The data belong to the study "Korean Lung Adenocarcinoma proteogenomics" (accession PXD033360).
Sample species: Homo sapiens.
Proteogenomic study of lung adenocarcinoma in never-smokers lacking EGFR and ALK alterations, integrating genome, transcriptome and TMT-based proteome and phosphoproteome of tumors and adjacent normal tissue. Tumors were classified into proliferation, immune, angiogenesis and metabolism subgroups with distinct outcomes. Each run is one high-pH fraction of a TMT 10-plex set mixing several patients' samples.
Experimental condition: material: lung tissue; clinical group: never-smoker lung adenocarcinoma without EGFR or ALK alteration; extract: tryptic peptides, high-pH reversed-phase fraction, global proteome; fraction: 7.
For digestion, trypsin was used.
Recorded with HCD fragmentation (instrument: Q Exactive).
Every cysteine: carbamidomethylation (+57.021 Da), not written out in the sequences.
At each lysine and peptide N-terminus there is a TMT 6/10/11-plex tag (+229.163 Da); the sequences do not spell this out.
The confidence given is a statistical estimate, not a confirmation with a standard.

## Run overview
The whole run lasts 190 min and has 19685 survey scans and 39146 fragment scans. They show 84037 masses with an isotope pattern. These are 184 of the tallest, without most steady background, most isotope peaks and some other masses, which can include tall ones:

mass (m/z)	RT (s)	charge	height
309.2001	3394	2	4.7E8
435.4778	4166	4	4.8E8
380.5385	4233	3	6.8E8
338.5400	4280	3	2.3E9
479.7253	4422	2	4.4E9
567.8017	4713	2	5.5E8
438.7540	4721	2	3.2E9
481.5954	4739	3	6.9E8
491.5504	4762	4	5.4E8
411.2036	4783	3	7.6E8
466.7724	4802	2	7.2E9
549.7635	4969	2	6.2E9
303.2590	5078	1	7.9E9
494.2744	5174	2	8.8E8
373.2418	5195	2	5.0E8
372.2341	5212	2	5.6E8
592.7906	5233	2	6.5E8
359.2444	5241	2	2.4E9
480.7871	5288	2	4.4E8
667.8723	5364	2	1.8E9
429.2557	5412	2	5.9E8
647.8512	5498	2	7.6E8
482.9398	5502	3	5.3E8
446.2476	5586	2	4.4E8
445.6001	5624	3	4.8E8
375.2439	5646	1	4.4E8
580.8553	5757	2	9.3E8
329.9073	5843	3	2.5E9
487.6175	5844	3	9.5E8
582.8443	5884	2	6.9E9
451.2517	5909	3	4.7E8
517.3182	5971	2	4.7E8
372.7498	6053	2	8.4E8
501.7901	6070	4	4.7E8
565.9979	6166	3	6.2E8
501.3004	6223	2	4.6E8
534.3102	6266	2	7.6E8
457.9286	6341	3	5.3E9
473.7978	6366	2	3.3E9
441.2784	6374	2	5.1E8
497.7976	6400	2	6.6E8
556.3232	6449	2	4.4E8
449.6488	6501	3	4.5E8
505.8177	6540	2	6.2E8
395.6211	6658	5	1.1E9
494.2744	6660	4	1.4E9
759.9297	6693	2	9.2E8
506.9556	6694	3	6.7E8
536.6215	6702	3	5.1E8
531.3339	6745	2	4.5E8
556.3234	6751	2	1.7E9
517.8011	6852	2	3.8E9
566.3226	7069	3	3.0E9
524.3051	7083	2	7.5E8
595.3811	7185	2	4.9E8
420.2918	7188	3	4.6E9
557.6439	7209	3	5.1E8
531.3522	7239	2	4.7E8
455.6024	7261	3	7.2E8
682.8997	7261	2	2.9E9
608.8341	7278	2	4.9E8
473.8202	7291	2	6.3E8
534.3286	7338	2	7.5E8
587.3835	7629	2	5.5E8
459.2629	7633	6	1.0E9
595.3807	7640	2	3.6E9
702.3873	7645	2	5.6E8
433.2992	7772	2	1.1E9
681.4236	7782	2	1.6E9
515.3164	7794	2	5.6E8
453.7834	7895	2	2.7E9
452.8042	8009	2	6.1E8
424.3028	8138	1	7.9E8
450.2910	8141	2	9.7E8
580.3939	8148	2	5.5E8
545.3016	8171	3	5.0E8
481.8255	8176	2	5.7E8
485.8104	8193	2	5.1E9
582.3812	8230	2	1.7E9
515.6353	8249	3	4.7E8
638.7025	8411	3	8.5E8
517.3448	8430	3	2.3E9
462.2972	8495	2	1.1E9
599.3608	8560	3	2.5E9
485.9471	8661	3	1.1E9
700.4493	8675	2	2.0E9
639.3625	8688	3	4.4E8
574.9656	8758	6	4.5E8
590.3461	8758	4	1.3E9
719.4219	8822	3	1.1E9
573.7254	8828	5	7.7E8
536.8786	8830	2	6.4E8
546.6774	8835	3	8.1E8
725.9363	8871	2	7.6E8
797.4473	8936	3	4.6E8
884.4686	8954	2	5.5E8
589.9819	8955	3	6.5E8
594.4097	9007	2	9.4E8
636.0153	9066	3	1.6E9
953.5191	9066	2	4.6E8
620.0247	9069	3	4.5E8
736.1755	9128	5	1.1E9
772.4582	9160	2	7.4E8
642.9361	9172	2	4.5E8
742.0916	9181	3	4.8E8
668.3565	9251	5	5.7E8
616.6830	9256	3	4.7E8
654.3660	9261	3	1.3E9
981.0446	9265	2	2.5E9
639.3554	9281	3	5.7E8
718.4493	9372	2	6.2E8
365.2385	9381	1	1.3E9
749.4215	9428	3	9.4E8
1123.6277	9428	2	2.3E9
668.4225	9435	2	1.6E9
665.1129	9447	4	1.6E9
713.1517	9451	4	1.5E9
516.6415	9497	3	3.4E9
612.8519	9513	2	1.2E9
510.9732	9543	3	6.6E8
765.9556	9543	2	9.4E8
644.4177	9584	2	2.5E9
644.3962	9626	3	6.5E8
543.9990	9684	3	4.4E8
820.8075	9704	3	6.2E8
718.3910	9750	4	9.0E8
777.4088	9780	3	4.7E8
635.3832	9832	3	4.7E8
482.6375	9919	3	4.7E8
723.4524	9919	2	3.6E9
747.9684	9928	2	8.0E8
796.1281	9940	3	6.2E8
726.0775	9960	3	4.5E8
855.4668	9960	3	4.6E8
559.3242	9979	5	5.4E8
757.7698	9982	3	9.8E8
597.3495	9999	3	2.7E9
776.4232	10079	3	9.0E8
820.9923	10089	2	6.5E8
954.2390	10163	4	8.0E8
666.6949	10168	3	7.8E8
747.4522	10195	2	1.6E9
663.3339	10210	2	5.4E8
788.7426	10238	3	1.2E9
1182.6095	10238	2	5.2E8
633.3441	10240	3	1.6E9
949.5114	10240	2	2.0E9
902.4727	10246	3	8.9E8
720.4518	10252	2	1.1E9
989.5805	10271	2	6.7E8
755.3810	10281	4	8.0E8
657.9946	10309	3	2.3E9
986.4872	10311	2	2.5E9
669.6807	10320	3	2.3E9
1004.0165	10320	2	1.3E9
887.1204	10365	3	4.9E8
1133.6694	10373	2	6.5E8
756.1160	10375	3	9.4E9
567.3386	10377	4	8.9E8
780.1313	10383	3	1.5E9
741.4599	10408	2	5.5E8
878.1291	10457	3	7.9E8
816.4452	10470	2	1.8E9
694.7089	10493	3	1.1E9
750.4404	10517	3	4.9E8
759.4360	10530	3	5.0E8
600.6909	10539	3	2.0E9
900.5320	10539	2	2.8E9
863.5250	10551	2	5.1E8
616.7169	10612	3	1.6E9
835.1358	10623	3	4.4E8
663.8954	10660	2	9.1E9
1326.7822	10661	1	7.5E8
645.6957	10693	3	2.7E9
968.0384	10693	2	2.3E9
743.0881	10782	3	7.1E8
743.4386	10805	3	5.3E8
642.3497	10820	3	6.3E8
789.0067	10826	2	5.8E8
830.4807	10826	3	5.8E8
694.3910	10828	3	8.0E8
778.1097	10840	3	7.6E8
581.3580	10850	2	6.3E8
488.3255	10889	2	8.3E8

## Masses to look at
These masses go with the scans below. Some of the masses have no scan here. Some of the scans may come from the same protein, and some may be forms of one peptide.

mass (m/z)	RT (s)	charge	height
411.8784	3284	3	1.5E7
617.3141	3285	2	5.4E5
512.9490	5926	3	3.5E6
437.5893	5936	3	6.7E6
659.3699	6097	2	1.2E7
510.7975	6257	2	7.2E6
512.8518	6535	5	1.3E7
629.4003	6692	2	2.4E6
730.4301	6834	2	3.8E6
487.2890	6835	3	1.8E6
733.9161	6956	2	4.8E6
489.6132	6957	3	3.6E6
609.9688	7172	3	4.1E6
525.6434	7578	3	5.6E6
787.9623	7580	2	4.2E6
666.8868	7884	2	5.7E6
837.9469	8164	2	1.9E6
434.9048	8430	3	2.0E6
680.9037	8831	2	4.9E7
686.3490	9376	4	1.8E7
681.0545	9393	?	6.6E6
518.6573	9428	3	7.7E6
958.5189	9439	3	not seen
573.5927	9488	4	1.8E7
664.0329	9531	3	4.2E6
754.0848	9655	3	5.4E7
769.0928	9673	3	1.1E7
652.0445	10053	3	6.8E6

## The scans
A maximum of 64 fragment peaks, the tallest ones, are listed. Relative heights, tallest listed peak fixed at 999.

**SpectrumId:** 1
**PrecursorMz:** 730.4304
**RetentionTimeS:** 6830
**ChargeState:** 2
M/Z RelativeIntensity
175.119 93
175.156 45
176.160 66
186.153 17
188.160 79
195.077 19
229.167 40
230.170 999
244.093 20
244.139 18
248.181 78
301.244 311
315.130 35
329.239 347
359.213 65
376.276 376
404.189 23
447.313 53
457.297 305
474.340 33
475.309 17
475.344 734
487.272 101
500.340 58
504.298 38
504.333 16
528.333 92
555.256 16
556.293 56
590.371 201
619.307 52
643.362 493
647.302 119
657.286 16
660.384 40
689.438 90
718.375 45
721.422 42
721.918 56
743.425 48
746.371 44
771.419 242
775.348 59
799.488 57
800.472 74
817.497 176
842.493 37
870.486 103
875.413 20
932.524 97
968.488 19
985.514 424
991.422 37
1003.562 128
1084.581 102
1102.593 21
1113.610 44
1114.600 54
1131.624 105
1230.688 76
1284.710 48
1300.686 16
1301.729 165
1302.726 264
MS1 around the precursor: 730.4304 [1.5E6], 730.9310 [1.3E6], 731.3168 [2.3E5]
First choice: VQADQVDVK 0.99
Fragment matches:
230.170 cleaved tag
475.344 y2+
643.362 b4+
985.514 b7+
376.276 y1+
329.239 b1+
301.244 a1+
457.297 b2+
771.419 b5+
590.371 y3+
817.497 y5+
1003.562 y7+
1131.624 y8+
870.486 b6+
1084.581 b8+
932.524 y6+
528.333 b3+
689.438 y4+
800.472 y5-NH3+
500.340 a3+
799.488 y5-H2O+
721.918 p-NH3++
1114.600 y8-NH3+
743.425 a5+
1113.610 y8-H2O+
721.422 p-H2O++
842.493 a6+
315.130 internal QAD
244.093 internal DQ
968.488 b7-NH3+

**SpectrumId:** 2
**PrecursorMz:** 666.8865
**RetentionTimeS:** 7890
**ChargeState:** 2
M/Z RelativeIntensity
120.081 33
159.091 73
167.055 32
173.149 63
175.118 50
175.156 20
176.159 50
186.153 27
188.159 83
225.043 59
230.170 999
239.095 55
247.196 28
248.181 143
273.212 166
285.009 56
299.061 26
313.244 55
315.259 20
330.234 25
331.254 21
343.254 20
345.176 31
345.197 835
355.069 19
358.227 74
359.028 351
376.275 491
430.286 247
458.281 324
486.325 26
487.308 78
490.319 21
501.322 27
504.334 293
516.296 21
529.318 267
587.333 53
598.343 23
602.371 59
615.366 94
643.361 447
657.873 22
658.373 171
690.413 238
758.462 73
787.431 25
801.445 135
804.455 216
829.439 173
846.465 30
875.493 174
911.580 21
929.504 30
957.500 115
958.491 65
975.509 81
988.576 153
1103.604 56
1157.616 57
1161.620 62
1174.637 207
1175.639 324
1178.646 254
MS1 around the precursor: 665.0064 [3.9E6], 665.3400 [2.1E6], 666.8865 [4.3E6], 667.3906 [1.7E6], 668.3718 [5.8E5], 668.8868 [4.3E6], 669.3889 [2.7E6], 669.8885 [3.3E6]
First choice: DIANWQK 0.99
Fragment matches:
230.170 cleaved tag
345.197 b1+
376.275 y1+
643.361 b4+
458.281 b2+
504.334 y2+
529.318 b3+
430.286 a2+
690.413 y3+
804.455 y4+
875.493 y5+
829.439 b5+
658.373 p-NH3++
988.576 y6+
801.445 a5+
957.500 b6+
615.366 a4+
487.308 y2-NH3+
159.091 immonium W
929.504 a6+
501.322 a3+
486.325 y2-H2O+
787.431 y4-NH3+

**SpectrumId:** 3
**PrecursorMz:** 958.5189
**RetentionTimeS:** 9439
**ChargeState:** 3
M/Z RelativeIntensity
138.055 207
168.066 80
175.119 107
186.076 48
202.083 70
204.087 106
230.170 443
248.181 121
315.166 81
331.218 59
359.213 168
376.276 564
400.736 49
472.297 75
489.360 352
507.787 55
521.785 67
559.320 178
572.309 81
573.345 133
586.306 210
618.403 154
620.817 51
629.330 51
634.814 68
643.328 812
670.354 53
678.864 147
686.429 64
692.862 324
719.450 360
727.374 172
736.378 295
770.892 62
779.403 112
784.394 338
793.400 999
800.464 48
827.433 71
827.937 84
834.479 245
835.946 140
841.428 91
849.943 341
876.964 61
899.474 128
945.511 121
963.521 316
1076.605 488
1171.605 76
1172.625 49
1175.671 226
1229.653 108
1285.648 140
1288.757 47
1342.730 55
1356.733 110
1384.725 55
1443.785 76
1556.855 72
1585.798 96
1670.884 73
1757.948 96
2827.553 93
First choice: WRVENQENVSNLVIEDTELK 0.99
Fragment matches:
793.400 b11++
643.328 b8++
376.276 y1+
1076.605 y7+
230.170 cleaved tag
719.450 y4+
489.360 y2+
849.943 b12++
784.394 b11-H2O++
692.862 b9++
963.521 y6+
736.378 b10++
834.479 y5+
1175.671 y8+
586.306 b7++
727.374 b10-H2O++
618.403 y3+
1285.648 b8+
899.474 b13++
945.511 y6-H2O+
1229.653 y19++
1585.798 b11+
841.428 b12-NH3++
315.166 internal SNL
1171.605 b7+
202.083 internal SN
634.814 b8-NH3++
521.785 b6++
1384.725 b9+
400.736 b4++
800.464 b4+
1288.757 y9+

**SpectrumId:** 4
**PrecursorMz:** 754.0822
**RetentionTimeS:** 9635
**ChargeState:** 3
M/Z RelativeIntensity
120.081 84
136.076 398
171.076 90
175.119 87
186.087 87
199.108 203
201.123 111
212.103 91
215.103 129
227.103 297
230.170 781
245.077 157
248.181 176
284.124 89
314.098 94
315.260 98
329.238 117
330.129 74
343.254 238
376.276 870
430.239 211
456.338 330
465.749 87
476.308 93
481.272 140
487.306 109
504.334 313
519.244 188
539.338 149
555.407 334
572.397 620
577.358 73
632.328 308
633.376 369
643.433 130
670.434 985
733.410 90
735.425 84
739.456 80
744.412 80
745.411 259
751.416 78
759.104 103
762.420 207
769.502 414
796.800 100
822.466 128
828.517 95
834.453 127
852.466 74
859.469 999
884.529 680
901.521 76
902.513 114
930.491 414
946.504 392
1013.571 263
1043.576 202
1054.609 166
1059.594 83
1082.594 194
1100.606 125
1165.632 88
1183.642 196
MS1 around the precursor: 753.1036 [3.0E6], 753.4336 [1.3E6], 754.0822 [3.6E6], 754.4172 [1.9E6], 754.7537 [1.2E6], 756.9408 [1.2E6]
First choice: LLVDVDESTLSPEEQK 0.99
Fragment matches:
859.469 y5+
670.434 b4+
376.276 y1+
230.170 cleaved tag
884.529 b6+
769.502 b5+
946.504 y6+
633.376 y3+
555.407 b3+
456.338 b2+
504.334 y2+
227.103 internal PE
1013.571 b7+
343.254 b1+
430.239 y5++
762.420 y4+
199.108 internal PE-CO
1183.642 b9-H2O+
1082.594 b8-H2O+
245.077 internal DE
215.103 internal VD
1100.606 b8+
201.123 internal LS
487.306 y2-NH3+
315.260 a1+
1059.594 y7+
744.412 y4-H2O+
330.129 internal DVD

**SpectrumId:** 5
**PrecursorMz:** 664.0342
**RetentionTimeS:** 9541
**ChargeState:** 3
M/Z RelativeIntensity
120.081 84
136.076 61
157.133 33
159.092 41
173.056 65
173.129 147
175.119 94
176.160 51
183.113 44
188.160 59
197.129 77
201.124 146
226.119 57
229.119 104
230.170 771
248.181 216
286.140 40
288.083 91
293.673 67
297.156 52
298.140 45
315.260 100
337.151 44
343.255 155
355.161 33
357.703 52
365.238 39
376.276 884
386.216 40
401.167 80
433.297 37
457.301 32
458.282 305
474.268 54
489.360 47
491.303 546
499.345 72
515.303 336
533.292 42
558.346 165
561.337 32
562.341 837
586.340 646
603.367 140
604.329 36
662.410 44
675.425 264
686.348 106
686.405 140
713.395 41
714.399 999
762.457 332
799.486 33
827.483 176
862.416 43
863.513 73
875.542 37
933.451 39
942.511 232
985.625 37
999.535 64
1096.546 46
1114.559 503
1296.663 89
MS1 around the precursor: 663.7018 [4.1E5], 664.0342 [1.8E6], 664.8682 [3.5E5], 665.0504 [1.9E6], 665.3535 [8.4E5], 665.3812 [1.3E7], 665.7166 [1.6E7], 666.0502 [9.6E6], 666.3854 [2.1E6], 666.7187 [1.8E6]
First choice: LDGAQLDGDLSLADK selected as M+1 0.99
Fragment matches:
714.399 b5+
376.276 y1+
562.341 y3+
230.170 cleaved tag
586.340 b4+
491.303 y2+
1114.559 b9+
515.303 b3+
762.457 y5+
458.282 b2+
675.425 y4+
942.511 b7+
827.483 b6+
558.346 a4+
343.255 b1+
173.129 internal LS-CO
201.124 internal LS
686.405 a5+
229.119 internal LD
315.260 a1+
288.083 internal DGD
1296.663 b11-H2O+
401.167 internal LDGD
173.056 internal DG
999.535 b8+
1096.546 b9-H2O+
183.113 internal LS-H2O
286.140 internal LDG
875.542 y6+
799.486 a6+

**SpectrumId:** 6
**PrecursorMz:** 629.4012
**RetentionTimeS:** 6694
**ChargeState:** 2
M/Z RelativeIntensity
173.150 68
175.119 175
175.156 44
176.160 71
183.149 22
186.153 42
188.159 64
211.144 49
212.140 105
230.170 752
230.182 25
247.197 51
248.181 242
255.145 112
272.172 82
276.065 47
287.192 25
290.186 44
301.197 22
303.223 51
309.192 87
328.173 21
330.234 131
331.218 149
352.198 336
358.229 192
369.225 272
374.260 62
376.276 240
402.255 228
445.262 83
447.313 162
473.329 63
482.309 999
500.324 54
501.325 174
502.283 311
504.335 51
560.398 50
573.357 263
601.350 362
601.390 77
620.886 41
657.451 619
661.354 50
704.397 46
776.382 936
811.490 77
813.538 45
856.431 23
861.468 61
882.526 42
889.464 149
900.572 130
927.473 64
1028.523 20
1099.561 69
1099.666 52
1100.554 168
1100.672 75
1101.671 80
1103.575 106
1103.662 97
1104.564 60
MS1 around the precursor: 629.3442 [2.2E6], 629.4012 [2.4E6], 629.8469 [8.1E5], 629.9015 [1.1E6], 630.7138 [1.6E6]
First choice: QSGVPLAK 0.99
Fragment matches:
230.170 cleaved tag
657.451 y4+
601.350 b4+
502.283 b3+
573.357 a4+
376.276 y1+
358.229 b1+
447.313 y2+
330.234 a1+
900.572 y7+
445.262 b2+
811.490 b6+
560.398 y3+
813.538 y6+
882.526 b7+
620.886 p-NH3++
Another precursor seems to contribute: TAVCDIPPR (2+), giving y1+ 175.119, y2+ 272.172, y3+ 369.225, b2+ 402.255, y4+ 482.309, b3+ 501.325, b4+ 661.354, b5+ 776.382, y7+ 856.431, b6+ 889.464, y8+ 927.473

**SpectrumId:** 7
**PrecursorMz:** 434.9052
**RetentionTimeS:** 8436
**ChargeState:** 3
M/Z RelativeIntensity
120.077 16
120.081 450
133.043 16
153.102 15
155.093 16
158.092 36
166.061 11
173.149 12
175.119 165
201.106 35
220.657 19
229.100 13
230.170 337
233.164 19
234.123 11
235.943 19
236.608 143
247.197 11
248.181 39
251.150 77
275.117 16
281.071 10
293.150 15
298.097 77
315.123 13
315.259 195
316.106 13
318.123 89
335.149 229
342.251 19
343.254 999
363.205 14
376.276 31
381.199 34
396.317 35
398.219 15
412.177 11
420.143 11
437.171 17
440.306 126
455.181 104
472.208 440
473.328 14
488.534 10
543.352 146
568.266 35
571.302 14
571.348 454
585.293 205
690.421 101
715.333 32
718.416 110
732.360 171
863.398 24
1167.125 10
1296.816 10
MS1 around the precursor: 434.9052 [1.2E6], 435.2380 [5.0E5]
First choice: LPMFLHCR 0.99
Fragment matches:
343.254 b1+
571.348 b3+
120.081 immonium F
472.208 y3+
230.170 cleaved tag
335.149 y2+
585.293 y4+
315.259 a1+
732.360 y5+
175.119 y1+
543.352 a3+
236.608 y3++
440.306 b2+
718.416 b4+
455.181 y3-NH3+
690.421 a4+
318.123 y2-NH3+
298.097 internal HC
251.150 internal LH
158.092 y1-NH3+
201.106 internal PM-CO
568.266 y4-NH3+
715.333 y5-NH3+
863.398 y6+
133.043 immonium C(cam)
293.150 y4++
398.219 internal FLH
229.100 internal PM

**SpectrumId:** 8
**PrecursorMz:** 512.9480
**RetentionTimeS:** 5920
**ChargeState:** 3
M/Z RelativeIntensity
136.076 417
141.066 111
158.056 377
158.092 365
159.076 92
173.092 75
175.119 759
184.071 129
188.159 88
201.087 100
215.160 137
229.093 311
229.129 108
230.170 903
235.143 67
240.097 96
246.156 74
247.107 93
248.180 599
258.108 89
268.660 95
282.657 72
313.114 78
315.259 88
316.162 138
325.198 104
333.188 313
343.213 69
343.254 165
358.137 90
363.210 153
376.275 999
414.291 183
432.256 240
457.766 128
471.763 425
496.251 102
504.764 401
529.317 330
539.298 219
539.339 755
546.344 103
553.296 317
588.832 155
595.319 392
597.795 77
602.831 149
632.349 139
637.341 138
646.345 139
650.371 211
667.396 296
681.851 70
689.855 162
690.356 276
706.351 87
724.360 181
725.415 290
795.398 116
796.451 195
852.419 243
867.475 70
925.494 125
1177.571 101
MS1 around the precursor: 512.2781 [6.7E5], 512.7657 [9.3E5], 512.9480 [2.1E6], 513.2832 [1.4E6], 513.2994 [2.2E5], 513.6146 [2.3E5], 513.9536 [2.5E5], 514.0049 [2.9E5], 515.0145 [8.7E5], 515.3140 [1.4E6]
First choice: IADRGAEYVSAR 0.99
Fragment matches:
230.170 cleaved tag
175.119 y1+
471.763 b7++
136.076 immonium Y
504.764 y9++
595.319 y5+
158.092 y1-NH3+
529.317 b3+
553.296 b8++
333.188 y3+
725.415 b5-NH3+
852.419 y8+
432.256 y4+
796.451 b6-NH3+
414.291 b2+
724.360 y6+
343.254 b1+
363.210 b5-NH3++
602.831 b9++
646.345 b10++
637.341 b10-H2O++
316.162 y3-NH3+
925.494 b7-NH3+
795.398 y7+
141.066 internal SA-H2O
229.129 y2-NH3+
496.251 y9-NH3++
201.087 internal AE
240.097 internal GAE-H2O
159.076 internal SA
258.108 internal GAE
315.259 a1+
706.351 y6-H2O+
597.795 y11++
173.092 internal AE-CO
246.156 y2+
343.213 b4++

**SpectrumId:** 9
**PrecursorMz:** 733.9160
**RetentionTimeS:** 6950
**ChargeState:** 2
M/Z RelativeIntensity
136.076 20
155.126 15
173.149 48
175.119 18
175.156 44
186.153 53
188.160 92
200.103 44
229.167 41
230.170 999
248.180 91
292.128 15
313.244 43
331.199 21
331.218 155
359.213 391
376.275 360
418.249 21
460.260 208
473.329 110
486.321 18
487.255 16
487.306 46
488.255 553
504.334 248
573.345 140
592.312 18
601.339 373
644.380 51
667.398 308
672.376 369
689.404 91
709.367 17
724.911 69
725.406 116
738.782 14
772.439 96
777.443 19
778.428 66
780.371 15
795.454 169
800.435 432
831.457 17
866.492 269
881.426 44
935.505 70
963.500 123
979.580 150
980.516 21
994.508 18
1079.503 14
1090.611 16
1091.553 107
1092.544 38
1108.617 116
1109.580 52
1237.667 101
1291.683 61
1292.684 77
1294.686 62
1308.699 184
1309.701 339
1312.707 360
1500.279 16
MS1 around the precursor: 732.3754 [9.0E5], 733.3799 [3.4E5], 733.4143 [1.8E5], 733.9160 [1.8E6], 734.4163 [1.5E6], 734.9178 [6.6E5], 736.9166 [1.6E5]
First choice: EELAQYQK 0.99
Fragment matches:
230.170 cleaved tag
488.255 b2+
800.435 b5+
359.213 b1+
601.339 b3+
672.376 b4+
376.275 y1+
667.398 y3+
866.492 y5+
504.334 y2+
460.260 a2+
795.454 y4+
331.218 a1+
979.580 y6+
573.345 a3+
963.500 b6+
1108.617 y7+
725.406 p-NH3++
1091.553 b7+
772.439 a5+
935.505 a6+
724.911 p-H2O++
778.428 y4-NH3+
644.380 a4+
487.306 y2-NH3+
200.103 internal AQ
136.076 immonium Y
777.443 y4-H2O+
486.321 y2-H2O+
1090.611 y7-H2O+
292.128 internal QY

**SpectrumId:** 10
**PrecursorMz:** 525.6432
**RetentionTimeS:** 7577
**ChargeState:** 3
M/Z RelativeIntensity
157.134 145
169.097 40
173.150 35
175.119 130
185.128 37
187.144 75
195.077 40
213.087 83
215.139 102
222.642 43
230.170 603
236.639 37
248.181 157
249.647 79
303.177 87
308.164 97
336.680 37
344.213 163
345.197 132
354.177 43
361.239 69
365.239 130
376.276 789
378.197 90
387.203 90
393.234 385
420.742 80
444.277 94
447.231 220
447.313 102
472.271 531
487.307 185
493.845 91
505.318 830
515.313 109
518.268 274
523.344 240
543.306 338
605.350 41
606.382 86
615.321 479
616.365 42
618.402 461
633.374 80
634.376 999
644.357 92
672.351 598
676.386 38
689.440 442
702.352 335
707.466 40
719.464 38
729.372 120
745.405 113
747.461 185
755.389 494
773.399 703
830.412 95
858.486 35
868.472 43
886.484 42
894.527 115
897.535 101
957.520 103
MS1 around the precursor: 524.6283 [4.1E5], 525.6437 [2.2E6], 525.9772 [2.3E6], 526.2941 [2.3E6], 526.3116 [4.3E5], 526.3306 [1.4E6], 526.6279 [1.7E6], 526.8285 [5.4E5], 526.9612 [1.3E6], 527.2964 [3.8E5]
First choice: NQAETIALEK 0.99
Fragment matches:
505.318 y2+
376.276 y1+
773.399 b5+
230.170 cleaved tag
672.351 b4+
472.271 b2+
755.389 b5-H2O+
618.402 y3+
689.440 y4+
543.306 b3+
487.307 y2-H2O+
344.213 b1+
157.134 internal IA-CO
745.405 a5+
515.313 a3+
957.520 b7+
215.139 internal TI
444.277 a2+
644.357 a4+
187.144 internal TI-CO
868.472 b6-H2O+
886.484 b6+
185.128 internal IA
858.486 a6+

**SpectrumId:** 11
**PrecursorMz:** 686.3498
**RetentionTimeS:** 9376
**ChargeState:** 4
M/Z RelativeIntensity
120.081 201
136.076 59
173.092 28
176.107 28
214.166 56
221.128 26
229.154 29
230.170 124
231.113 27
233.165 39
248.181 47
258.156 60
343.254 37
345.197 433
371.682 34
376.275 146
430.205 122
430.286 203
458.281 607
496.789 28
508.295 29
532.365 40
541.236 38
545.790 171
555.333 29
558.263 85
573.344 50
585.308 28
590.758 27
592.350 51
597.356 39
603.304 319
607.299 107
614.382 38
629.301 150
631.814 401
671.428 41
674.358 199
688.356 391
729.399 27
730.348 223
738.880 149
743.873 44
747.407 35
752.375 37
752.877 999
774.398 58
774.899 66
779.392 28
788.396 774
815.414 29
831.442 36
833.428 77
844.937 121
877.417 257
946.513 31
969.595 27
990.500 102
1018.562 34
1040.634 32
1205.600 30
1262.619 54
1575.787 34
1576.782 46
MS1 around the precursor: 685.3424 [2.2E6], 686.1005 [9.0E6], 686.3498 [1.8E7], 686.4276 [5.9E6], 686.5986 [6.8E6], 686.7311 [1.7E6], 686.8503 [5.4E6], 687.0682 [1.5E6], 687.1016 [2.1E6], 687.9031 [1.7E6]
First choice: ERVPYTDDGLEAIIFTAQGDM(ox)R 0.90
Fragment matches:
752.877 b11++
788.396 b12++
631.814 b9++
688.356 b10++
603.304 b8++
877.417 y8-CH4SO+
730.348 y7-CH4SO+
120.081 immonium F
545.790 b7++
629.301 y6-CH4SO+
230.170 cleaved tag
430.205 y4-CH4SO+
844.937 b13++
990.500 y9-CH4SO+
558.263 y5-CH4SO+
258.156 y2-CH4SO+
136.076 immonium Y
1262.619 b9+
1576.782 b12+ M+1
743.873 b11-H2O++
597.356 b3-NH3+
614.382 b3+
1575.787 b12+
1205.600 b8+
173.092 internal TA
779.392 b12-H2O++

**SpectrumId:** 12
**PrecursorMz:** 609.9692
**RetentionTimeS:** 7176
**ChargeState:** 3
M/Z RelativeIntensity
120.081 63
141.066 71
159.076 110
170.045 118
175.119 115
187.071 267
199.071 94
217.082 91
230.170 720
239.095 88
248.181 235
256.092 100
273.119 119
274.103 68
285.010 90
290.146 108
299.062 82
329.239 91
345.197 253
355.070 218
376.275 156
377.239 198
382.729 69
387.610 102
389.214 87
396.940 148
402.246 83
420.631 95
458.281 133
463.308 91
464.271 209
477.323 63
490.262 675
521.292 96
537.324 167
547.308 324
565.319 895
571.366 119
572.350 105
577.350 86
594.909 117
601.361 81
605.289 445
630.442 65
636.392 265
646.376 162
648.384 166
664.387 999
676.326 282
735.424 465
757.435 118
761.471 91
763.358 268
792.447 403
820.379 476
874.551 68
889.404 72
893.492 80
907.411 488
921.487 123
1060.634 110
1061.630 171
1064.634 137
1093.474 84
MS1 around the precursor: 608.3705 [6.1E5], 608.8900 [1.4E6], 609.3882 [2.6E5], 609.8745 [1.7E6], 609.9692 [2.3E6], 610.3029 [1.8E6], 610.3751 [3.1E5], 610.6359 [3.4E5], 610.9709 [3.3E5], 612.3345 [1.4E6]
First choice: FSTVAGESGSADTVRD 0.99
Fragment matches:
664.387 b4+
565.319 b3+
230.170 cleaved tag
490.262 y4+
907.411 y9+
820.379 y8+
735.424 b5+
605.289 y5+
792.447 b6+
547.308 b3-H2O+
676.326 y6+
763.358 y7+
187.071 internal GE
636.392 a4+
464.271 b2+
377.239 b1+
537.324 a3+
646.376 b4-H2O+
921.487 b7+
273.119 y2-NH3+
159.076 internal SA
290.146 y2+
256.092 internal GES-H2O
199.071 internal ES-H2O
217.082 internal ES
389.214 y3+
1093.474 y11+
893.492 a7+
889.404 y9-H2O+
141.066 internal SA-H2O
274.103 internal GES
120.081 immonium F

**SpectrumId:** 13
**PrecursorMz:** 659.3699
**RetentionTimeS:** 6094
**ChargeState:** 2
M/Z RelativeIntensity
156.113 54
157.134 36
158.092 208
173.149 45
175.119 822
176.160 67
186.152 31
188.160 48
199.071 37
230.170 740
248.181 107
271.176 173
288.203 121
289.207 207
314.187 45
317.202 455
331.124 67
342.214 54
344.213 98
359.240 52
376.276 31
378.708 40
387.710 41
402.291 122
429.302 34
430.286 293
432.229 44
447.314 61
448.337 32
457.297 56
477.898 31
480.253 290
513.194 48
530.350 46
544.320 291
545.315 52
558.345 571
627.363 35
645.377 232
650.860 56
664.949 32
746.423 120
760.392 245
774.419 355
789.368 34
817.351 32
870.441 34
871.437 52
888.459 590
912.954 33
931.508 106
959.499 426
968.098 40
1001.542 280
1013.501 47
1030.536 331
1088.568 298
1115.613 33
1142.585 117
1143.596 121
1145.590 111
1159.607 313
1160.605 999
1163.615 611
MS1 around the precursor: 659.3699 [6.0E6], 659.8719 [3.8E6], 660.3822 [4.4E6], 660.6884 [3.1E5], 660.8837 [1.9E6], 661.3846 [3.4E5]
First choice: SLQSENAALR 0.99
Fragment matches:
175.119 y1+
230.170 cleaved tag
888.459 b6+
558.345 b3+
317.202 b1+
959.499 b7+
774.419 b5+
1030.536 b8+
430.286 b2+
544.320 y5+
1001.542 y9+
760.392 y7+
645.377 b4+
158.092 y1-NH3+
289.207 a1+
271.176 y2-NH3+
402.291 a2+
288.203 y2+
746.423 a5+
931.508 a7+
331.124 internal SEN
650.860 p-NH3++
342.214 y3-NH3+
871.437 b6-NH3+
359.240 y3+
1013.501 b8-NH3+
530.350 a3+
627.363 b4-H2O+

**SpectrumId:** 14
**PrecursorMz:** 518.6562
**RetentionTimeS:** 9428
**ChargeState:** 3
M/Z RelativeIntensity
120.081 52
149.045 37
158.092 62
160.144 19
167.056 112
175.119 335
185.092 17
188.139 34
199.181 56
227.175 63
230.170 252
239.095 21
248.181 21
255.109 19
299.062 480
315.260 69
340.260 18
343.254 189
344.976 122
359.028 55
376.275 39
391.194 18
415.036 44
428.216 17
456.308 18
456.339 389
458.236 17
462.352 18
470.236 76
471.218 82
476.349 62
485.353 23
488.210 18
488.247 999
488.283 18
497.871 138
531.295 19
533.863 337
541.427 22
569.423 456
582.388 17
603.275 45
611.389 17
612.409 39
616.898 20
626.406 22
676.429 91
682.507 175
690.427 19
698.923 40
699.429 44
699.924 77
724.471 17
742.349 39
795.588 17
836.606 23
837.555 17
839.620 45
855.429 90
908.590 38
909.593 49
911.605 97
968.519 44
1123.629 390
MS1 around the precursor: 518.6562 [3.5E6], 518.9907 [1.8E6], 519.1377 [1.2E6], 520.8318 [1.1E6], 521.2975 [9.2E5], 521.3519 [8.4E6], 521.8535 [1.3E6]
First choice: LLLILRDPSER 0.99
Fragment matches:
488.247 y4+
569.423 b3+
456.339 b2+
533.863 b7++
175.119 y1+
230.170 cleaved tag
343.254 b1+
682.507 b4+
855.429 y7-NH3+
471.218 y4-NH3+
470.236 y4-H2O+
315.260 a1+
227.175 internal LL
476.349 b6++
158.092 y1-NH3+
199.181 internal LL-CO
603.275 y5+
968.519 y8-NH3+
742.349 y6-NH3+
541.427 a3+
616.898 b9-H2O++
690.427 b10++
391.194 y3+
340.260 internal LLI
795.588 b5+
582.388 b8++
428.216 y7-NH3++
185.092 internal PS

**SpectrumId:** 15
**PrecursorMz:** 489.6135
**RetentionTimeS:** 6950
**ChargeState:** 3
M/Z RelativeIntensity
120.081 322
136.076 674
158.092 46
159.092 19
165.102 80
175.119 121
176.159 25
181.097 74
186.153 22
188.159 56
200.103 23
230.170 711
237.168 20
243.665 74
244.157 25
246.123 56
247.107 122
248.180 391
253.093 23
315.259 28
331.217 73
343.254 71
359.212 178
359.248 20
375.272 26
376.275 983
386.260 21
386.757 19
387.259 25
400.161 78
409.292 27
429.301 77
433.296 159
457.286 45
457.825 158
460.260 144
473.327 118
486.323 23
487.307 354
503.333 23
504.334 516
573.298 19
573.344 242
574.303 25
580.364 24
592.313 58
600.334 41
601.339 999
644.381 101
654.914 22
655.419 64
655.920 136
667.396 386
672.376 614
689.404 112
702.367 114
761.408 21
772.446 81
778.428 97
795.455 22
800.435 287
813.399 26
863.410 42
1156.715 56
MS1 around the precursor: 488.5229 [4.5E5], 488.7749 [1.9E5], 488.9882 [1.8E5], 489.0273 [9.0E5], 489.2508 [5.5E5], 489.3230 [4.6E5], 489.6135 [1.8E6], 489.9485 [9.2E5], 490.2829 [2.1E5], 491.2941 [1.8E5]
The same neutral mass as scan 9, at another charge and at about the same time. Shared peaks include that scan's b1+, b3+, b4+, b5+, y1+, y2+, y3+ and y4+.
First choice: EELAQYQK 0.99
Fragment matches:
601.339 b3+
376.275 y1+
230.170 cleaved tag
136.076 immonium Y
672.376 b4+
504.334 y2+
667.396 y3+
487.307 y2-NH3+
800.435 b5+
573.344 a3+
359.212 b1+
460.260 a2+
644.381 a4+
778.428 y4-NH3+
331.217 a1+
244.157 y2-NH3++
486.323 y2-H2O+
200.103 internal AQ
795.455 y4+
359.248 y1-NH3+

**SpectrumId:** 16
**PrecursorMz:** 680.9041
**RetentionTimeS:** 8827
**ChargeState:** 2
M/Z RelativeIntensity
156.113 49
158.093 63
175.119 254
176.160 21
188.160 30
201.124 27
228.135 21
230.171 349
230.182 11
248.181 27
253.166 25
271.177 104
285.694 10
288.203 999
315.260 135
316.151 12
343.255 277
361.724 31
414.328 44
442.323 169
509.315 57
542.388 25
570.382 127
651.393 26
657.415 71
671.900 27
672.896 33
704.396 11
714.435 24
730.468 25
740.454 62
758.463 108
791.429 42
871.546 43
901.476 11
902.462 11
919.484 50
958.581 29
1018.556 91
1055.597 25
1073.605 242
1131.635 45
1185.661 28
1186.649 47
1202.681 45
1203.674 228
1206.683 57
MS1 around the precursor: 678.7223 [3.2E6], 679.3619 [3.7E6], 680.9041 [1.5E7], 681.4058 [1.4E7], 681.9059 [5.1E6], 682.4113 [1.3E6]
First choice: LVQSTLSDLR 0.99
Fragment matches:
288.203 y2+
230.171 cleaved tag
343.255 b1+
175.119 y1+
1073.605 b8+
442.323 b2+
315.260 a1+
570.382 b3+
758.463 b5+
271.177 y2-NH3+
1018.556 y9+
657.415 b4+
158.093 y1-NH3+
740.454 b5-H2O+
919.484 y8+
414.328 a2+
871.546 b6+
791.429 y7+
958.581 b7+
671.900 p-H2O++
201.124 internal LS
730.468 a5+
1055.597 b8-H2O+
542.388 a3+
228.135 internal VQ
316.151 internal LSD
704.396 y6+
902.462 y8-NH3+
901.476 y8-H2O+

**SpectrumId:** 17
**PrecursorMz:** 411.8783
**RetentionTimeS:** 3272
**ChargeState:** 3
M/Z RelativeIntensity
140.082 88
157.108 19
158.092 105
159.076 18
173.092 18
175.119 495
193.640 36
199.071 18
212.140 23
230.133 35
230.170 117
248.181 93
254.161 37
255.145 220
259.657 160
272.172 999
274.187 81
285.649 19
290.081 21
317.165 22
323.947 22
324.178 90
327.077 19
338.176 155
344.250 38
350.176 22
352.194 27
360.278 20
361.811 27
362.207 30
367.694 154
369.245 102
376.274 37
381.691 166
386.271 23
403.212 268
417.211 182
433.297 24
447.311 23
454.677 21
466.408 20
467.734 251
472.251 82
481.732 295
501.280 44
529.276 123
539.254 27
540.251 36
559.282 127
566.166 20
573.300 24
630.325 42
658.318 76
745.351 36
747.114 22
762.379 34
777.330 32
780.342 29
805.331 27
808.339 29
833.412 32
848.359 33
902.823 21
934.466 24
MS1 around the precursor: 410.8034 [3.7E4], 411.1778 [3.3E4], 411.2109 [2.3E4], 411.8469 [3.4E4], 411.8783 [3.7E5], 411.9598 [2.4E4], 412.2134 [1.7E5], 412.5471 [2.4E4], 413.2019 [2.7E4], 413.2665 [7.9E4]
First choice: RCESAEPR 0.99
Fragment matches:
272.172 y2+
175.119 y1+
481.732 b6++
255.145 y2-NH3+
417.211 b5++
381.691 b4++
338.176 b3++
559.282 y5+
529.276 b2-NH3+
230.170 cleaved tag
158.092 y1-NH3+
472.251 y4+
658.318 b3-NH3+
254.161 y2-H2O+
745.351 b4-NH3+
193.640 b1++
762.379 b4+
848.359 y7+
833.412 b5+
386.271 b1+
290.081 internal CE
157.108 y1-H2O+
159.076 internal SA

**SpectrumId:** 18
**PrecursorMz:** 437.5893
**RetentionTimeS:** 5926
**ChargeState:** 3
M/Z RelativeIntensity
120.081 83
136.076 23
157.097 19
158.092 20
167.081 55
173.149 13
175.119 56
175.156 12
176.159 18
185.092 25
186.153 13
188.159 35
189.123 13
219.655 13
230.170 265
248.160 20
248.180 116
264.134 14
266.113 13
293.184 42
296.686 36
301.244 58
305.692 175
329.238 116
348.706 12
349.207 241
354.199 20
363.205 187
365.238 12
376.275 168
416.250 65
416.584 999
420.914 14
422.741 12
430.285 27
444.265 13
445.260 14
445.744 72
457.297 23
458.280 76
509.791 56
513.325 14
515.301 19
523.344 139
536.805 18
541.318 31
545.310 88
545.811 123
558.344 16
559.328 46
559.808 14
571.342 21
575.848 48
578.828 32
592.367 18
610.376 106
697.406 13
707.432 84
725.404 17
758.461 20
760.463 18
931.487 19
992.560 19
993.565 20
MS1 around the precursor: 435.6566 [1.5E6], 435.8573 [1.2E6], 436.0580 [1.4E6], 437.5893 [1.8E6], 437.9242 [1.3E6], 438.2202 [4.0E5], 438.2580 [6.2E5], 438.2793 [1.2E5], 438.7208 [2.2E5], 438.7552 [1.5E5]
First choice: VQM(ox)PSFK 0.99
Fragment matches:
230.170 cleaved tag
305.692 y3++
376.275 y1+
523.344 y2+
329.238 b1+
610.376 y3+
707.432 y4+
120.081 immonium F
301.244 a1+
296.686 y3-H2O++
457.297 b2+
592.367 y3-H2O+

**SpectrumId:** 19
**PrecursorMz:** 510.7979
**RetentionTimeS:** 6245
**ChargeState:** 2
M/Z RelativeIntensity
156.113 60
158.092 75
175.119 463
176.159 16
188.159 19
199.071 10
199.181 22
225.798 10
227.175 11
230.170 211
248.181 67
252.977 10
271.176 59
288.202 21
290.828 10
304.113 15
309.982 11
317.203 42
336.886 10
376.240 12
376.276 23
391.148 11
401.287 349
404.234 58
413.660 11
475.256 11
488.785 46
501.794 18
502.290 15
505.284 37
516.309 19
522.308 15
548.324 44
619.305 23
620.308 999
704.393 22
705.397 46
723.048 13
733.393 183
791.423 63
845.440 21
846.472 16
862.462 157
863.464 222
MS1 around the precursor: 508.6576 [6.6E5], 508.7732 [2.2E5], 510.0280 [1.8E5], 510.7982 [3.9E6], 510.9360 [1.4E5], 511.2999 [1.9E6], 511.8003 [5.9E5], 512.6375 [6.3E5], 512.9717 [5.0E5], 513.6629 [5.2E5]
First choice: SSTDILR 0.99
Fragment matches:
620.308 b4+
175.119 y1+
401.287 y3+
230.170 cleaved tag
733.393 b5+
158.092 y1-NH3+
271.176 y2-NH3+
404.234 b2+
705.397 a5+
317.203 b1+
505.284 b3+
199.181 internal IL-CO
704.393 y6+
288.202 y2+
516.309 y4+
501.794 p-H2O++
846.472 b6+
304.113 internal STD
376.240 a2+
227.175 internal IL

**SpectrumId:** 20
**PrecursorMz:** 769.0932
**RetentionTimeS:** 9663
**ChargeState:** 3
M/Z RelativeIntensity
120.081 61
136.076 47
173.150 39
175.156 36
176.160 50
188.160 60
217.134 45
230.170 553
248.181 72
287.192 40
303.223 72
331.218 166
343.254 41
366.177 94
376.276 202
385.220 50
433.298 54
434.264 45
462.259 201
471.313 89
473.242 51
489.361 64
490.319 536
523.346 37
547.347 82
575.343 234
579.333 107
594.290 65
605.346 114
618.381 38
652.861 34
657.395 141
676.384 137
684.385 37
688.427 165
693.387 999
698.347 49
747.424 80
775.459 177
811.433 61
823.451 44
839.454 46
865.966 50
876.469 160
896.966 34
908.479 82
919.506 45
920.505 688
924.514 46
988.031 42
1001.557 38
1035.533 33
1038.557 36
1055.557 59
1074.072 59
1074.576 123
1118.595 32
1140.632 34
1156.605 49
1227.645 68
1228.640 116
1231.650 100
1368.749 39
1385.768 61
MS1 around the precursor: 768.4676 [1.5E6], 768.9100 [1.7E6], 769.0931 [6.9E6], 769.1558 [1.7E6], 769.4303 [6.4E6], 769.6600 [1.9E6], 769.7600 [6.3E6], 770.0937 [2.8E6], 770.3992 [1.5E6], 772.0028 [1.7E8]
First choice: TMIISPERLDPFADGGK 0.99
Fragment matches:
693.387 b10++
920.505 y7+
230.170 cleaved tag
490.319 y3+
575.343 b3+
376.276 y1+
462.259 b2+
775.459 b5+
331.218 b1+
688.427 b4+
676.384 y5+
605.346 y4+
579.333 b8++
547.347 a3+
908.479 b14++
303.223 a1+
1385.768 b10+
120.081 immonium F
433.298 y2+
473.242 internal LDPF
385.220 internal RLD
865.966 y14++
434.264 a2+
823.451 y6+
988.031 y16++
1368.749 b10-NH3+
1001.557 b7+
684.385 b10-H2O++
1140.632 b8-NH3+
652.861 y10++
1035.533 y8+

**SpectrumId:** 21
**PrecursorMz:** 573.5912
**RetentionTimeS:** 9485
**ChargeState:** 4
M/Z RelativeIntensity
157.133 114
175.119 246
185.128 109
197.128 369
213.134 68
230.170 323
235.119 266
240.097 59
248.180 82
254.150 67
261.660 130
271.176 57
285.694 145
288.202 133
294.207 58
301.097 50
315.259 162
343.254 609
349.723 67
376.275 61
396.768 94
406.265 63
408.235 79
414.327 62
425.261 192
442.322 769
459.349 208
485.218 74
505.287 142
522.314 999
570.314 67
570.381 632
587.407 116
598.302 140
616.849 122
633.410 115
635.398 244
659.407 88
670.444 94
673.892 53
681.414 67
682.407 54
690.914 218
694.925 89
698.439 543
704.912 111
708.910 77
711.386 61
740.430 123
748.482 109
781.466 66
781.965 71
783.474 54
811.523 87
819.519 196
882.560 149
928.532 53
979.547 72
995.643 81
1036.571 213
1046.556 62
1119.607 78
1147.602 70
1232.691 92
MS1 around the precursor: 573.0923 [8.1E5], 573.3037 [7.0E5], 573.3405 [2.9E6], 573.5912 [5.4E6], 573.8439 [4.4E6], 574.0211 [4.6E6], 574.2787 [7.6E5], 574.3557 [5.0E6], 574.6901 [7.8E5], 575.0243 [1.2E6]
First choice: IVQQIAILM(ox)GCAILPHLR 0.90
Fragment matches:
522.314 y4+
442.322 b2+
570.381 b3+
343.254 b1+
698.439 b4+
230.170 cleaved tag
235.119 internal PH
175.119 y1+
635.398 y5+
1036.571 y9+
819.519 y7+
425.261 y3+
315.259 a1+
882.560 b6+
505.287 y4-NH3+
288.202 y2+
261.660 y4++
157.133 internal IA-CO
185.128 internal IA
748.482 y6+
670.444 a4+
1232.691 y11-CH4SO+
811.523 b5+
995.643 b7+
408.235 y3-NH3+
1119.607 y10-CH4SO+
979.547 y8+
213.134 y3++
681.414 b4-NH3+
414.327 a2+
271.176 y2-NH3+

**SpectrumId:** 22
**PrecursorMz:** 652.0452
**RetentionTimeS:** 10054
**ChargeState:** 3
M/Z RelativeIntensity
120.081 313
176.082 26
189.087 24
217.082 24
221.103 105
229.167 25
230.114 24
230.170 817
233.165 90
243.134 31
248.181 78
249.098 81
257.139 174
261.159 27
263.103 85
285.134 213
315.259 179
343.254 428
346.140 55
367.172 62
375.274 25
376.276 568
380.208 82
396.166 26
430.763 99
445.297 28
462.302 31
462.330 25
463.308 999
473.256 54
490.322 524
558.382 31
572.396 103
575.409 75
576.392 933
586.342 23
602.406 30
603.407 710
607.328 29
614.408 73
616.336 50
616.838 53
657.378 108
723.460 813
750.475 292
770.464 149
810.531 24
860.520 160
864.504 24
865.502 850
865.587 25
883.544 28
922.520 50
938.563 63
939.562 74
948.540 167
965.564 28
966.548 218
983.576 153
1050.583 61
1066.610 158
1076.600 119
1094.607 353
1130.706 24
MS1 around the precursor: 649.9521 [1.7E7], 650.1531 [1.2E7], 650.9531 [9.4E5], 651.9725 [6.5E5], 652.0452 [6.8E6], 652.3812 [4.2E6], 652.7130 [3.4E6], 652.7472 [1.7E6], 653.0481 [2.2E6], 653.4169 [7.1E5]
First choice: IFLFDTQHFISK 0.99
Fragment matches:
463.308 y2+
576.392 y3+
865.502 b5+
230.170 cleaved tag
723.460 y4+
603.407 b3+
376.276 y1+
490.322 b2+
343.254 b1+
1094.607 b7+
120.081 immonium F
750.475 b4+
966.548 b6+
285.134 internal HF
315.259 a1+
257.139 internal HF-CO
948.540 b6-H2O+
860.520 y5+
1066.610 a7+
1076.600 b7-H2O+
430.763 y5++
233.165 internal FL-CO
263.103 internal FD
575.409 a3+
367.172 internal TQH
616.838 b8++ M+1
616.336 b8++
558.382 y3-H2O+
607.328 b8-H2O++
445.297 y2-H2O+
261.159 internal FL
462.330 a2+
217.082 internal DT
230.114 internal TQ
189.087 internal DT-CO

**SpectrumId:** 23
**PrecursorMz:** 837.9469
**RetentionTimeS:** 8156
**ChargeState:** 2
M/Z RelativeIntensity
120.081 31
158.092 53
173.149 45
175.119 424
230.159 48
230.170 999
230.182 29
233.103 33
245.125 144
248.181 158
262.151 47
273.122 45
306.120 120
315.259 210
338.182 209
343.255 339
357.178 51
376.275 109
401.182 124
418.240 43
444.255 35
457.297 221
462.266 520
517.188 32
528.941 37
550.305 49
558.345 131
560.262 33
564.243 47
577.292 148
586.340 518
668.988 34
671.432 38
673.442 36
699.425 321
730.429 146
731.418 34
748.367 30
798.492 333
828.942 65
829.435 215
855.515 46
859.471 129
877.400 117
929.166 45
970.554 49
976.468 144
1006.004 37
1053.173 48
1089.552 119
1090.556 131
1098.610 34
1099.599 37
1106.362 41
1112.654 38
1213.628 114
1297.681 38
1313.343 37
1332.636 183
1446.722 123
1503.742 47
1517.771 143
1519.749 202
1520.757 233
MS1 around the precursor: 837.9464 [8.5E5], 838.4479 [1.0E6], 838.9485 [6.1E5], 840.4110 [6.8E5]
First choice: LNEIVGNEDTVSR 0.99
Fragment matches:
230.170 cleaved tag
462.266 y4+
586.340 b3+
175.119 y1+
343.255 b1+
798.492 b5+
699.425 b4+
457.297 b2+
829.435 p-NH3++
315.259 a1+
1332.636 y12+
577.292 y5+
245.125 y2-NH3+
976.468 y9+
558.345 a3+
1090.556 y10+ M+1
1089.552 y10+
877.400 y8+
1213.628 b9+
828.942 p-H2O++
158.092 y1-NH3+
357.178 internal NEI
262.151 y2+
855.515 b6+
671.432 a4+
444.255 y4-H2O+
560.262 y5-NH3+

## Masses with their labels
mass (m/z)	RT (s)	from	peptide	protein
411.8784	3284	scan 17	RCESAEPR	PRPF6
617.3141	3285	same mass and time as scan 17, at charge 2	RCESAEPR	PRPF6
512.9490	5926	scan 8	IADRGAEYVSAR	SF3B1
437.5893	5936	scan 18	VQM(ox)PSFK	AHNAK2
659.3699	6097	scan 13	SLQSENAALR	CUX1
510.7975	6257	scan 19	SSTDILR	AHNAK2
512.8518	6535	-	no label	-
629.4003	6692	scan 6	QSGVPLAK	HEATR1
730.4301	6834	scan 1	VQADQVDVK	AHNAK2
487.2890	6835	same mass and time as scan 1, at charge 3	VQADQVDVK	AHNAK2
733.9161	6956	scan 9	EELAQYQK	SMC3
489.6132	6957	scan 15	EELAQYQK	SMC3
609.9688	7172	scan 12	FSTVAGESGSADTVRD	CAT
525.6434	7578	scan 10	NQAETIALEK	CUX1
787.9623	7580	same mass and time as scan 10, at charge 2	NQAETIALEK	CUX1
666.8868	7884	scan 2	DIANWQK	PRPF6
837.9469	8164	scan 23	LNEIVGNEDTVSR	RFC2
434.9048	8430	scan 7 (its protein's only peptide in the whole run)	LPMFLHCR	TATDN1 (rests on one peptide)
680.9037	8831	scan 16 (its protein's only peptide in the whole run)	LVQSTLSDLR	SRXN1 (rests on one peptide)
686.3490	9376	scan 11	ERVPYTDDGLEAIIFTAQGDM(ox)R	RFC2
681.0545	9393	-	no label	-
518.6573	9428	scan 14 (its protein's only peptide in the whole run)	LLLILRDPSER	HS3ST1 (rests on one peptide)
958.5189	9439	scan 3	WRVENQENVSNLVIEDTELK	CAP1
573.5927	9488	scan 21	IVQQIAILM(ox)GCAILPHLR	SF3B1
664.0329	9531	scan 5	LDGAQLDGDLSLADK selected as M+1	AHNAK2
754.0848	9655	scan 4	LLVDVDESTLSPEEQK	SF3B1
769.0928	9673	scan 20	TMIISPERLDPFADGGK	SF3B1
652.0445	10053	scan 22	IFLFDTQHFISK	HEATR1

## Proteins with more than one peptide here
- Scans 1, 5, 18 and 19: 4 peptides of Protein AHNAK2 (AHNAK2, Q8IVF2). These scans cover residues 1057-1065, 1305-1319, 1579-1585 and 5264-5270 of its 5795 residues.
- Scans 2 and 17: 2 peptides of Pre-mRNA-processing factor 6 (PRPF6, O94906). These scans cover residues 900-907 and 918-924 of its 941 residues.
- Scans 4, 8, 20 and 21: 4 peptides of Splicing factor 3B subunit 1 (SF3B1, O75533). These scans cover residues 125-141, 478-493, 667-684 and 1042-1053 of its 1304 residues.
- Scans 6 and 22: 2 peptides of HEAT repeat-containing protein 1 (HEATR1, Q9H583). These scans cover residues 168-175 and 2002-2013 of its 2144 residues.
- Scans 10 and 13: 2 peptides of Homeobox protein cut-like 1 (CUX1, P39880). These scans cover residues 155-164 and 391-400 of its 1505 residues.
- Scans 11 and 23: 2 peptides of Replication factor C subunit 2 (RFC2, P35250). These scans cover residues 47-59 and 209-230 of its 354 residues.